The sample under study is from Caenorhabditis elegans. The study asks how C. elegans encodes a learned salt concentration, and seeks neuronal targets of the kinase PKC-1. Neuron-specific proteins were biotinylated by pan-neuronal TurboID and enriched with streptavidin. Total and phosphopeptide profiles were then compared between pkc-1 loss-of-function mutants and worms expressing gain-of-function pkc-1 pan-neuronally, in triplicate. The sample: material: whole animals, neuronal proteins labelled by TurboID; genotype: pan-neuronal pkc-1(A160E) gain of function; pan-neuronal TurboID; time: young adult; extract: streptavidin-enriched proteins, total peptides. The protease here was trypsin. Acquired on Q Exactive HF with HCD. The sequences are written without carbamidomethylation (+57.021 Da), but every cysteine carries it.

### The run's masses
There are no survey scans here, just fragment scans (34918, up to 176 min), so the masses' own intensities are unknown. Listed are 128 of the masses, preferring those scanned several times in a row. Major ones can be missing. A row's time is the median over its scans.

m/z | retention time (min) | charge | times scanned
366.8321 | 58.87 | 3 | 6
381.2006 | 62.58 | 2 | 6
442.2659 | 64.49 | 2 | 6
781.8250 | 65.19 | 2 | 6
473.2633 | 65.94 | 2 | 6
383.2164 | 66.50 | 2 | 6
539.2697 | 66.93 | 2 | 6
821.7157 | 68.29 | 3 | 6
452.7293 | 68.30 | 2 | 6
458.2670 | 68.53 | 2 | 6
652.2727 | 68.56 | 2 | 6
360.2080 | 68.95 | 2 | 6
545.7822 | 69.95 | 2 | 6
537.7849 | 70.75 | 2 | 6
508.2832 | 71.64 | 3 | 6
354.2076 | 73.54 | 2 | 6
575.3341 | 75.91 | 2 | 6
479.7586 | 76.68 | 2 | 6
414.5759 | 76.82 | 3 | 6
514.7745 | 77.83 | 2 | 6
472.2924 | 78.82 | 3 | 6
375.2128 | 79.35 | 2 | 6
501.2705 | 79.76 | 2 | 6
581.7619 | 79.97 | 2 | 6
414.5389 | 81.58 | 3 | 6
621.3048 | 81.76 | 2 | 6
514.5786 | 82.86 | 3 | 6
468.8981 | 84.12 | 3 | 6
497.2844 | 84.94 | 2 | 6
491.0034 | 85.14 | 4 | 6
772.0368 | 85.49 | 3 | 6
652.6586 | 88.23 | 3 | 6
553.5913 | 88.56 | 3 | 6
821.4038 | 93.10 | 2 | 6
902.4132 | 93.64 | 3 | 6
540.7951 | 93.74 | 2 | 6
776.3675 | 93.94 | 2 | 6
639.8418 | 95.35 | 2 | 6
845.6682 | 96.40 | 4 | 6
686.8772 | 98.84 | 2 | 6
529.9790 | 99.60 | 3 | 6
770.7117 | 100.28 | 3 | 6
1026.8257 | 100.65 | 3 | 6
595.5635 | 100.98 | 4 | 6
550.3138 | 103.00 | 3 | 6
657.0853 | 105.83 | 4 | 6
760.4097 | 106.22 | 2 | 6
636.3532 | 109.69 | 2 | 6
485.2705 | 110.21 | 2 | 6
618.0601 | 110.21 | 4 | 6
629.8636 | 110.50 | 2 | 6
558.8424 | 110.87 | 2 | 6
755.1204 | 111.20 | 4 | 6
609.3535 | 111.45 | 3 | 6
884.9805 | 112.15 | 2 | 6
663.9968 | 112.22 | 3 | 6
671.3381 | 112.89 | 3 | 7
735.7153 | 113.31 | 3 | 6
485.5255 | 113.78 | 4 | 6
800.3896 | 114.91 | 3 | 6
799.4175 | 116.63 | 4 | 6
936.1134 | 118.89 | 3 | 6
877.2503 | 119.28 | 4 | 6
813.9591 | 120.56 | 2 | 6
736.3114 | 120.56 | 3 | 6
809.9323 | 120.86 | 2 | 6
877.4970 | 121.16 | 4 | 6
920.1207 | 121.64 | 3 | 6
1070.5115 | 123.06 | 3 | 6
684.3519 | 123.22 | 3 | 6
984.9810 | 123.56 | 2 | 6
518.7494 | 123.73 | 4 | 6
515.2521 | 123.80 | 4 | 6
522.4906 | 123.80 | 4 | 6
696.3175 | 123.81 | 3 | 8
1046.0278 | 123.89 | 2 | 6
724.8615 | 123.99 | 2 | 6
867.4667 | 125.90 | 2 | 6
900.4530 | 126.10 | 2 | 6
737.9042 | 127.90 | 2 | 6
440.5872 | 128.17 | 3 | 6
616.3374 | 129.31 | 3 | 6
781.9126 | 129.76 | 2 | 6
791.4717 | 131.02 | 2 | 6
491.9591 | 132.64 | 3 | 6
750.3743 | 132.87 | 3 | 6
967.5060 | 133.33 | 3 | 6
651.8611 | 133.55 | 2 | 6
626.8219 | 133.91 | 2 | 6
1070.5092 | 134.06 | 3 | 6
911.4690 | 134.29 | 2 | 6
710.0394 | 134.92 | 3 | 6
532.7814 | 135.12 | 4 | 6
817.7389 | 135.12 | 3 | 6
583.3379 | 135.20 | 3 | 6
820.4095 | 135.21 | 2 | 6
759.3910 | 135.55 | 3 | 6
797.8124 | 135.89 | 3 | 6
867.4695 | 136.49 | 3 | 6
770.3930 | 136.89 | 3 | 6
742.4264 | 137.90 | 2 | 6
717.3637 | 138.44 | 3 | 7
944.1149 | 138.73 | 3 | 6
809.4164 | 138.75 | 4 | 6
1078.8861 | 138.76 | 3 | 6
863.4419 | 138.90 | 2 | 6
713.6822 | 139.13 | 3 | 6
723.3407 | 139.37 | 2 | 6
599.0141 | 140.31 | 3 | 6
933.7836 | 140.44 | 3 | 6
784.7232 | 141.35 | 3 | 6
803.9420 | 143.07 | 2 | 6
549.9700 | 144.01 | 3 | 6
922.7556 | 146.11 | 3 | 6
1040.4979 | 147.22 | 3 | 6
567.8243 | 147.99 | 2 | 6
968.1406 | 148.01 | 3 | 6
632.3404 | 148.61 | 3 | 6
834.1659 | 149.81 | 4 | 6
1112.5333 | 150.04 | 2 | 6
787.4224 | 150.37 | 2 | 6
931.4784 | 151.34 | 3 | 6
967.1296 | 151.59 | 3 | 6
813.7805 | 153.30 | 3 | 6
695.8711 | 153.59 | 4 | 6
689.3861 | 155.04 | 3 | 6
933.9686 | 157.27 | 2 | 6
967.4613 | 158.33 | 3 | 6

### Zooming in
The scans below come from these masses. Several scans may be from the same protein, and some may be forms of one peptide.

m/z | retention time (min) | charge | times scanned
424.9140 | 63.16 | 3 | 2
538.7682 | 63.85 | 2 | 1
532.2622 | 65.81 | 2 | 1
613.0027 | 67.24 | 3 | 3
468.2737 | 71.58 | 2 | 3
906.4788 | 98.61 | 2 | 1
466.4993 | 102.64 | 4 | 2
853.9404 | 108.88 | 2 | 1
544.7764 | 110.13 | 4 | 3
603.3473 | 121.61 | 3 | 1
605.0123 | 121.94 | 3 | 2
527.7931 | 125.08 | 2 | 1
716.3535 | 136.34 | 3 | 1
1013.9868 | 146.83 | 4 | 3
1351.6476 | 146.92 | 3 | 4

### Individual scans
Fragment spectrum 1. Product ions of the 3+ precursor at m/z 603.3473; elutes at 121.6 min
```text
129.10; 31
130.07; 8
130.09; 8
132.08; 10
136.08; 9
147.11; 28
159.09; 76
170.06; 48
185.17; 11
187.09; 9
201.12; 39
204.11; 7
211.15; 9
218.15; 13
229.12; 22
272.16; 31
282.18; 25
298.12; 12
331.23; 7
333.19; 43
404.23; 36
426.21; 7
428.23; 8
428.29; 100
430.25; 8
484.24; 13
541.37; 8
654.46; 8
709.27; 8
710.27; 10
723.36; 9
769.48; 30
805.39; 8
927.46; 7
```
Proposed sequence: WQKPTGIDIDIIPLAK [fairly high, 90%]
Fragment ions: 428.29 -> y4; 159.09 -> immonium W; 201.12 -> y2-NH3; 129.10 -> y1-H2O; 272.16 -> internal-TGI; 769.48 -> y7; 147.11 -> y1; 282.18 -> internal-PLA; 229.12 -> internal-ID; 218.15 -> y2; 484.24 -> internal-PTGID; 298.12 -> b2-NH3; 211.15 -> internal-IP; 654.46 -> y6; 130.09 -> y1-NH3; 541.37 -> y5; 426.21 -> b3-NH3; 331.23 -> y3

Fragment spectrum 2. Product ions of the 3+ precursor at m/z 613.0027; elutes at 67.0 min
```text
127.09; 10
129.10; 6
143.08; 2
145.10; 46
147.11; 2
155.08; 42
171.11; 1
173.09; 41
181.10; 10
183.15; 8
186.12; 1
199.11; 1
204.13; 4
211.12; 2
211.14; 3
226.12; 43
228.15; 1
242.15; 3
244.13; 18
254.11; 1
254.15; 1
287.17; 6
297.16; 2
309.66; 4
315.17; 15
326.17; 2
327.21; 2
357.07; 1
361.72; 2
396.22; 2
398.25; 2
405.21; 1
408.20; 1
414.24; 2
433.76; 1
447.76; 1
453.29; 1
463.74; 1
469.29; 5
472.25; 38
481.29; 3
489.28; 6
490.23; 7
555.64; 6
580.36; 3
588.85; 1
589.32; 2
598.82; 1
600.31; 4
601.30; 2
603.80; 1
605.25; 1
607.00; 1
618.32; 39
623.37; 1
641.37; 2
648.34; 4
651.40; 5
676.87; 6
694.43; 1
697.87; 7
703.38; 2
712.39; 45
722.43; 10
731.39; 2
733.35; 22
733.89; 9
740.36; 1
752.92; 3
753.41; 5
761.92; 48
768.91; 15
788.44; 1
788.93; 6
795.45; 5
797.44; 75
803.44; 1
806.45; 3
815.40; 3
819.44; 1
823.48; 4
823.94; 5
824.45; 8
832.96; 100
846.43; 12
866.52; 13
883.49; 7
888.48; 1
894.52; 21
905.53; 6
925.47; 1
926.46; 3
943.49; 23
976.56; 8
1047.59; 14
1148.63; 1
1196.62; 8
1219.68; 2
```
Proposed sequence: no peptide assigned

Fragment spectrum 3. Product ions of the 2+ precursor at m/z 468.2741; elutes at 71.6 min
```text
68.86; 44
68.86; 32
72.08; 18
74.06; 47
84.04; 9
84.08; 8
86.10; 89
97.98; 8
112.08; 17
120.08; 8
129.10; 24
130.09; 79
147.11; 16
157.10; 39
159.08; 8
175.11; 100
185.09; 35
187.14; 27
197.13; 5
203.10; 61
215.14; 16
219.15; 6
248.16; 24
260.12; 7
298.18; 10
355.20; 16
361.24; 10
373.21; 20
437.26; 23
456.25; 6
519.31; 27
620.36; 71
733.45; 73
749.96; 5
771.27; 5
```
Proposed sequence: TTLTSAITK [high, 99%]
Fragment ions: 175.11 -> a2; 86.10 -> immonium L/I; 130.09 -> y1-NH3; 733.45 -> y7; 620.36 -> y6; 203.10 -> b2; 74.06 -> a1; 185.09 -> b2-H2O; 519.31 -> y5; 187.14 -> internal-TL-CO; 248.16 -> y2; 129.10 -> y1-H2O; 373.21 -> internal-LTSA; 147.11 -> y1; 215.14 -> internal-TL; 361.24 -> y3; 298.18 -> b3-H2O; 84.08 -> immonium K-NH3; 159.08 -> internal-SA; 260.12 -> internal-TSA; 197.13 -> internal-TL-H2O

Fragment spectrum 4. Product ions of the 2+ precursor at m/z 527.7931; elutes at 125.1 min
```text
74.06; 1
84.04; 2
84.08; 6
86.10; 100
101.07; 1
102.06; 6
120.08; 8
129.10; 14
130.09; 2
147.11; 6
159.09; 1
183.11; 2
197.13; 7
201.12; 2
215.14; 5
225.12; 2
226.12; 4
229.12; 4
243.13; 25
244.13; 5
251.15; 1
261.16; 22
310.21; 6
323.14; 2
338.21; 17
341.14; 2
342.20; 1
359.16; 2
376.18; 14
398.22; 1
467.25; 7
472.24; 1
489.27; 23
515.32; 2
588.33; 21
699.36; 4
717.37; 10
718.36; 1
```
Proposed sequence: (-17.03)-QLLEVLDNK [high, 99%]
Fragment ions: 86.10 -> immonium L/I; 243.13 -> internal-LE; 489.27 -> y4; 261.16 -> y2; 588.33 -> y5; 338.21 -> b3; 129.10 -> y1-H2O; 376.18 -> y3; 717.37 -> y6; 197.13 -> a2; 467.25 -> b4; 84.08 -> immonium K-NH3; 310.21 -> a3; 102.06 -> immonium E; 147.11 -> y1; 215.14 -> internal-LE-CO; 244.13 -> y2-NH3; 699.36 -> y6-H2O; 229.12 -> internal-EV; 130.09 -> y1-NH3; 359.16 -> y3-NH3; 84.04 -> a1; 225.12 -> b2; 201.12 -> internal-EV-CO; 472.24 -> y4-NH3; 342.20 -> internal-LEV; 101.07 -> immonium Q

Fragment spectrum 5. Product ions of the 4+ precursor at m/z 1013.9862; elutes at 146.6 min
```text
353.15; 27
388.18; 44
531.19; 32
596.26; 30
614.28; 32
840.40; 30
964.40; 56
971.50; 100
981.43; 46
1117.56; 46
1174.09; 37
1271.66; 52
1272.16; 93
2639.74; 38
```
Proposed sequence: EQLNEFGYPGDTCPVIFGSALCALEGKQPEIGEEAVK [low, 60%]
Fragment ions: 971.50 -> y9; 1272.16 -> y24^2+i; 964.40 -> b8-NH3; 1271.66 -> y24^2; 981.43 -> b8; 531.19 -> internal-PGDTC; 614.28 -> b5; 596.26 -> b5-H2O

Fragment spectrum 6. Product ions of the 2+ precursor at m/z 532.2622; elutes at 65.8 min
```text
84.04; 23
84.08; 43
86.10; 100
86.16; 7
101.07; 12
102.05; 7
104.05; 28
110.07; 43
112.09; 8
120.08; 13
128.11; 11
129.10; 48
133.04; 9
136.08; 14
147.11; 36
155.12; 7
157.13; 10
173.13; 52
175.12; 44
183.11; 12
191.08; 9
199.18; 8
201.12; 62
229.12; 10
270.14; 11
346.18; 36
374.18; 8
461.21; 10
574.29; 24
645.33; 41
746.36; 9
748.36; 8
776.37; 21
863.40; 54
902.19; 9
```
Proposed sequence: VTSMAIDGNR [high, 99%]
Fragment ions: 86.10 -> immonium L/I; 201.12 -> b2; 863.40 -> y8; 173.13 -> a2; 175.12 -> y1; 645.33 -> y6; 346.18 -> y3; 104.05 -> immonium M; 574.29 -> y5; 776.37 -> y7; 183.11 -> b2-H2O; 270.14 -> b3-H2O; 229.12 -> internal-ID; 461.21 -> y4; 112.09 -> immonium R-NH3

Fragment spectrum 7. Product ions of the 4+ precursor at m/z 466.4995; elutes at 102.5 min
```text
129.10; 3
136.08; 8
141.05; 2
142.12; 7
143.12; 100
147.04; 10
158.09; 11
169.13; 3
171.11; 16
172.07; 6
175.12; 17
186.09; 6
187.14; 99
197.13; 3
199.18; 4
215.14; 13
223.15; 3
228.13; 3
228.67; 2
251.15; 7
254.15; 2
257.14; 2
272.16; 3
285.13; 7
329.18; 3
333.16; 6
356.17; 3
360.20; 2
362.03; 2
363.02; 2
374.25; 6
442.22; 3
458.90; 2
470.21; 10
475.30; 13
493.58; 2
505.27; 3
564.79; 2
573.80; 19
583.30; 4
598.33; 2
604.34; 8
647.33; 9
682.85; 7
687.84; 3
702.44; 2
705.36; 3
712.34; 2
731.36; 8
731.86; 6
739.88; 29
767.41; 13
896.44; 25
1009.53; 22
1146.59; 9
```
Proposed sequence: GITINAFHLEYETAKR [high, 99%]
Fragment ions: 143.12 -> a2; 187.14 -> internal-IT-CO; 739.88 -> y12^2; 896.44 -> y7; 1009.53 -> y8; 573.80 -> y9^2; 175.12 -> y1; 171.11 -> b2; 215.14 -> internal-IT; 767.41 -> y6; 475.30 -> y4; 158.09 -> y1-NH3; 470.21 -> internal-NAFH; 647.33 -> y10^2; 1146.59 -> y9; 731.36 -> y12-NH3^2; 604.34 -> y5; 136.08 -> immonium Y; 682.85 -> y11^2; 251.15 -> internal-HL; 285.13 -> internal-FH; 186.09 -> internal-NA; 333.16 -> internal-NAF; 374.25 -> y3; 228.13 -> internal-IN; 272.16 -> b3; 197.13 -> internal-IT-H2O; 356.17 -> internal-AFH; 505.27 -> y8^2; 329.18 -> internal-TIN; 223.15 -> internal-HL-CO; 564.79 -> y9-H2O^2; 257.14 -> internal-FH-CO; 254.15 -> b3-H2O; 493.58 -> y12^3

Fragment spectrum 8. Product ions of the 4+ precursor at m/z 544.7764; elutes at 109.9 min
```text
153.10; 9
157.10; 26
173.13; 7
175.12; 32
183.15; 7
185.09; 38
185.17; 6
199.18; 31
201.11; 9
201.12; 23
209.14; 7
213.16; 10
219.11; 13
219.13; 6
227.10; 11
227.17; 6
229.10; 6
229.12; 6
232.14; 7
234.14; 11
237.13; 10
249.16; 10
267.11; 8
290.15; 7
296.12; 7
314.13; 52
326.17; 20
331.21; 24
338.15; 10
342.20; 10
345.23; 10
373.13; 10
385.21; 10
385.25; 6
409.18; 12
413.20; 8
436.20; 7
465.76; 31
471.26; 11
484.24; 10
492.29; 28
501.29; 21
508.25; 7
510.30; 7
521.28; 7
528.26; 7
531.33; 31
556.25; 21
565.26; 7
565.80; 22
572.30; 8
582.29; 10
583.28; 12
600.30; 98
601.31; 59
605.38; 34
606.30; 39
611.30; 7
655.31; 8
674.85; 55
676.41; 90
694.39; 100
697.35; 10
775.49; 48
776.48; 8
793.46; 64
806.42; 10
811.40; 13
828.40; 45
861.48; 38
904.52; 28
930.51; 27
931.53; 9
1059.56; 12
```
Proposed sequence: KVNEEPMFAAEHVYSIVGR [high, 99%]
Fragment ions: 694.39 -> y6; 600.30 -> b5; 793.46 -> y7; 601.31 -> y11^2; 674.85 -> y12^2; 828.40 -> b7; 175.12 -> y1; 465.76 -> y8^2; 531.33 -> y5; 930.51 -> y8; 157.10 -> internal-VG; 331.21 -> y3; 201.12 -> internal-SI; 565.80 -> y10^2; 219.11 -> internal-FA; 1059.56 -> y9; 583.28 -> b5-NH3; 409.18 -> internal-AAEH; 471.26 -> b4; 227.10 -> internal-EP; 582.29 -> b5-H2O; 338.15 -> internal-AEH; 697.35 -> b6; 213.16 -> internal-IV; 237.13 -> internal-HV; 373.13 -> internal-NEE; 201.11 -> internal-PM-CO; 267.11 -> internal-EH; 290.15 -> internal-FAA; 209.14 -> internal-HV-CO; 173.13 -> internal-SI-CO; 521.28 -> y9-H2O^2; 232.14 -> y2; 185.17 -> internal-IV-CO; 229.10 -> internal-PM
Probably co-isolated: SPEVAIFGIR [z=2] - 185.09 -> b2; 314.13 -> b3; 345.23 -> y3; 413.20 -> b4; 484.24 -> b5; 492.29 -> y4; 605.38 -> y5; 676.41 -> y6; 775.49 -> y7; 904.52 -> y8

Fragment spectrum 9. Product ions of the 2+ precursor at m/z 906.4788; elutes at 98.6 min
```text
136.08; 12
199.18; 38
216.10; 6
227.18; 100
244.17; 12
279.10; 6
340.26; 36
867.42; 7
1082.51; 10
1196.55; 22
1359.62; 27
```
Proposed sequence: ILILYNSQSYSQASPK [fairly high, 90%]
Fragment ions: 227.18 -> b2; 199.18 -> a2; 340.26 -> b3; 1359.62 -> y12; 1196.55 -> y11; 136.08 -> immonium Y; 244.17 -> y2; 1082.51 -> y10; 867.42 -> y8; 216.10 -> internal-SQ

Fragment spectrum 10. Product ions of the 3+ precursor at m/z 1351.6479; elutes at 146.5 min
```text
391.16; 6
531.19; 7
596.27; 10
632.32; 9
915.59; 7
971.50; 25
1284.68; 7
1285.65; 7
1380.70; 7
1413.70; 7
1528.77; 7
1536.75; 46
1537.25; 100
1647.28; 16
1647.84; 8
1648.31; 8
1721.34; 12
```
Proposed sequence: EQLNEFGYPGDTCPVIFGSALCALEGKQPEIGEEAVK [low, 60%]
Fragment ions: 1537.25 -> y29^2+i; 1536.75 -> y29^2; 971.50 -> y9; 596.27 -> b5-H2O; 632.32 -> y6; 1284.68 -> y12; 531.19 -> internal-PGDTC; 391.16 -> internal-NEF

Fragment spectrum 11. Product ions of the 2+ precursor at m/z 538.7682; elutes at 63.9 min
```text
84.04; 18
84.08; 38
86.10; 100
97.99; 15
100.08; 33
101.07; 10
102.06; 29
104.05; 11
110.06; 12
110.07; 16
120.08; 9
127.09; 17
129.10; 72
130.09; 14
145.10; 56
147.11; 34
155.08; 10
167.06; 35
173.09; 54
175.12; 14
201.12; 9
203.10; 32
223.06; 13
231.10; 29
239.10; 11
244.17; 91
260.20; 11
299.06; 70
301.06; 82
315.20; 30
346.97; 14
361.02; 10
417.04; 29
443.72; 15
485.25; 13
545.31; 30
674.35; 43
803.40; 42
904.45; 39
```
Proposed sequence: ATTEEVMAPK [high, 99%]
Fragment ions: 244.17 -> y2; 129.10 -> y1-H2O; 145.10 -> a2; 173.09 -> b2; 674.35 -> y6; 803.40 -> y7; 904.45 -> y8; 84.08 -> immonium K-NH3; 147.11 -> y1; 545.31 -> y5; 315.20 -> y3; 102.06 -> immonium E; 84.04 -> immonium E-H2O; 443.72 -> y8-H2O^2; 130.09 -> y1-NH3; 104.05 -> immonium M; 155.08 -> b2-H2O

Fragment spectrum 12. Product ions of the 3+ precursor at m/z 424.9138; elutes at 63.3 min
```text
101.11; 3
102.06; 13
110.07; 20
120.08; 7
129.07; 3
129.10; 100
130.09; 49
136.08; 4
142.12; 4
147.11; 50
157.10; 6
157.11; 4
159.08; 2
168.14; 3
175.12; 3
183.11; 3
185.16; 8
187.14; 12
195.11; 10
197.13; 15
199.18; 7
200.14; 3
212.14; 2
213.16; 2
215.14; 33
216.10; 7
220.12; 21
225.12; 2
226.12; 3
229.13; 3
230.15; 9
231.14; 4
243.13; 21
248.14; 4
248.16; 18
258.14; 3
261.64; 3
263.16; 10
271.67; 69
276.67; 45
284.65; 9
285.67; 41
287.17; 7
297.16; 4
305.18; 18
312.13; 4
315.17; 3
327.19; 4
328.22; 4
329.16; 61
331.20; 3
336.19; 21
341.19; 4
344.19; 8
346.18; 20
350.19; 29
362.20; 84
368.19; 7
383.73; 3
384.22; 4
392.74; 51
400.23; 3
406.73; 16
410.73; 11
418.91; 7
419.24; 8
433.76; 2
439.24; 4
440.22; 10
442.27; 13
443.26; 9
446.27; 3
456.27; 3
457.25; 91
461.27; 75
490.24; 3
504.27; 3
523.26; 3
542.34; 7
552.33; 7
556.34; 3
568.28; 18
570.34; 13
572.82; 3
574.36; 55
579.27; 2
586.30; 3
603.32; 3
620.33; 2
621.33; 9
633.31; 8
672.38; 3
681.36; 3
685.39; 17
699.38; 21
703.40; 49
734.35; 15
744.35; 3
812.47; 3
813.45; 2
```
Proposed sequence: RGDKIEIVGGTK [high, 99%]
Fragment ions: 129.10 -> y1-H2O; 457.25 -> b4; 362.20 -> y4; 461.27 -> y5; 329.16 -> b3; 574.36 -> y6; 147.11 -> y1; 703.40 -> y7; 130.09 -> y1-NH3; 276.67 -> b5-H2O^2; 285.67 -> b5^2; 215.14 -> internal-IE-CO; 350.19 -> b6^2; 243.13 -> internal-IE; 220.12 -> b4-H2O^2; 699.38 -> b6; 248.16 -> y2; 305.18 -> y3; 685.39 -> y7-H2O; 406.73 -> b7^2; 570.34 -> b5; 102.06 -> immonium E; 440.22 -> b4-NH3; 443.26 -> y5-H2O; 230.15 -> y2-H2O; 419.24 -> precursor-NH3^3; 185.16 -> internal-IV-CO; 344.19 -> y4-H2O; 542.34 -> a5; 216.10 -> internal-GGT; 552.33 -> b5-H2O; 287.17 -> y3-H2O; 418.91 -> precursor-H2O^3; 157.10 -> internal-VG; 341.19 -> b6-H2O^2; 439.24 -> b4-H2O; 312.13 -> b3-NH3; 231.14 -> y5^2; 315.17 -> internal-VGGT; 456.27 -> b8^2; 101.11 -> immonium K; 229.13 -> b4^2; 681.36 -> b6-H2O; 556.34 -> y6-H2O; 400.23 -> y8-NH3^2; 213.16 -> internal-IV; 159.08 -> internal-GT; 225.12 -> internal-IE-H2O

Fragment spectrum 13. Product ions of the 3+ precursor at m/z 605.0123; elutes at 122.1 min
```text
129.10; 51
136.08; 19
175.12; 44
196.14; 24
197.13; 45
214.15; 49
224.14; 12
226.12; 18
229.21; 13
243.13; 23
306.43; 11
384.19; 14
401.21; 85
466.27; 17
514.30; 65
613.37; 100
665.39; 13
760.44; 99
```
Proposed sequence: QLLEVLDNKFVIPER [fairly high, 90%]
Fragment ions: 613.37 -> y5; 760.44 -> y6; 401.21 -> y3; 514.30 -> y4; 214.15 -> a2; 175.12 -> y1; 243.13 -> internal-LE; 466.27 -> b4-H2O; 384.19 -> y3-NH3; 665.39 -> y11^2; 224.14 -> b2-H2O

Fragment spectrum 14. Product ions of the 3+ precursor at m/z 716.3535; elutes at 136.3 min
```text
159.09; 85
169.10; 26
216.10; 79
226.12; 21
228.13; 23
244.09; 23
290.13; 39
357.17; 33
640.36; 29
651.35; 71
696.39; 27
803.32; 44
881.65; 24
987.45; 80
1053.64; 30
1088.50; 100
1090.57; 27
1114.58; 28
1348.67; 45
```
Proposed sequence: TNDQLVQFITALCCAHQK [fairly high, 90%]
Fragment ions: 1088.50 -> y9; 987.45 -> y8; 216.10 -> b2; 1348.67 -> y11; 803.32 -> y6; 357.17 -> internal-DQL; 244.09 -> internal-DQ; 228.13 -> internal-VQ

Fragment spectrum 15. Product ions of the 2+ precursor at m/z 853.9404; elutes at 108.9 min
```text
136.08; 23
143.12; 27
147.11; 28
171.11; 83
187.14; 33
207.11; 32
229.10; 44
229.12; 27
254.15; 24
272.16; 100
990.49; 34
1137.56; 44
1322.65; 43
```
Compared with scan 7, this peptide measures about 156.10 Da lighter. The peaks in common include that scan's b2 and b3. Shifted by that mass: that scan's y9 to 990.49 (y8 here).
Proposed sequence: GITINAFHLEYETAK [fairly high, 90%]
Fragment ions: 272.16 -> b3; 171.11 -> b2; 1137.56 -> y9; 1322.65 -> y11; 990.49 -> y8; 147.11 -> y1; 143.12 -> a2; 254.15 -> b3-H2O; 136.08 -> immonium Y

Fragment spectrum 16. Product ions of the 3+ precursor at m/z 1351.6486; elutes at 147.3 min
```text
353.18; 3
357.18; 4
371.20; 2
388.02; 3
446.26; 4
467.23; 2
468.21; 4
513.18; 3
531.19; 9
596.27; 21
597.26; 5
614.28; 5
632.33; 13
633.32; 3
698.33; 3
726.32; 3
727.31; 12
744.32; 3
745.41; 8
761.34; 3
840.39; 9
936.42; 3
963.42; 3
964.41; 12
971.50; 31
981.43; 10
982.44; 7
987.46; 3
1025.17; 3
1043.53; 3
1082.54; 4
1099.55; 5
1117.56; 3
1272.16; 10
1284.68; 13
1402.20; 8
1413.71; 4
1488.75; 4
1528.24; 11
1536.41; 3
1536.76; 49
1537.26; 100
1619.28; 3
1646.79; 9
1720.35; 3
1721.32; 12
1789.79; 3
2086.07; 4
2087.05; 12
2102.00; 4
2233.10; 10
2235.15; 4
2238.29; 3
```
Proposed sequence: EQLNEFGYPGDTCPVIFGSALCALEGKQPEIGEEAVK [fairly high, 90%]
Fragment ions: 1537.26 -> y29^2+i; 1536.76 -> y29^2; 971.50 -> y9; 596.27 -> b5-H2O; 632.33 -> y6; 1284.68 -> y12; 964.41 -> b8-NH3; 1528.24 -> y29-NH3^2; 981.43 -> b8; 2233.10 -> y21; 531.19 -> internal-PGDTC; 1646.79 -> y31^2; 745.41 -> y7; 1402.20 -> y26^2; 597.26 -> b5-NH3; 614.28 -> b5; 1099.55 -> y10; 1413.71 -> y13; 1082.54 -> y10-NH3; 2086.07 -> y20; 468.21 -> b4-NH3; 357.18 -> internal-LNE; 446.26 -> y4; 1720.35 -> y32^2; 1043.53 -> y20^2; 353.18 -> b3-H2O; 744.32 -> b6-NH3; 761.34 -> b6; 963.42 -> b8-H2O; 467.23 -> b4-H2O; 371.20 -> b3

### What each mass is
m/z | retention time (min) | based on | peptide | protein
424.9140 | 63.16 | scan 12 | RGDKIEIVGGTK | tufm-1
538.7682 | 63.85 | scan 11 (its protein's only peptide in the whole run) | ATTEEVMAPK | unc-11 (rests on one peptide)
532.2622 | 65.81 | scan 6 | VTSMAIDGNR | rab-18
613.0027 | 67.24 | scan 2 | unlabelled | -
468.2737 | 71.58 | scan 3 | TTLTSAITK | tufm-1
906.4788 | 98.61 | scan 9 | ILILYNSQSYSQASPK | vsra-1
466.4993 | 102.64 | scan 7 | GITINAFHLEYETAKR | tufm-1
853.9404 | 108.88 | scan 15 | GITINAFHLEYETAK | tufm-1
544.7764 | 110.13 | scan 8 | KVNEEPMFAAEHVYSIVGR | tufm-1
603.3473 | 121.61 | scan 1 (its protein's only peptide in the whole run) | WQKPTGIDIDIIPLAK | WW domain-containing protein (G4SNJ8) (rests on one peptide)
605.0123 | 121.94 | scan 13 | QLLEVLDNKFVIPER | tufm-1
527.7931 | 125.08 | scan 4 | (-17.03)-QLLEVLDNK | tufm-1
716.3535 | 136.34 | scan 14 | TNDQLVQFITALCCAHQK | vsra-1
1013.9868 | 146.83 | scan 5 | EQLNEFGYPGDTCPVIFGSALCALEGKQPEIGEEAVK (uncertain) | tufm-1, if the peptide is right
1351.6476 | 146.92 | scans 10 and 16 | EQLNEFGYPGDTCPVIFGSALCALEGKQPEIGEEAVK | tufm-1

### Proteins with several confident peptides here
- Scans 3, 4, 7, 8, 12, 13, 15 and 16: 8 peptides of Elongation factor Tu, mitochondrial (tufm-1, G5ECM6). These scans cover residues 64-72, 98-113, 196-266 and 281-292 of its 496 residues. Scans 5 and 10 may belong here too.
- Scans 9 and 14: 2 peptides of Piwi domain-containing protein (vsra-1, A0ACB0XJX6). These scans cover residues 521-536 and 861-878 of its 946 residues.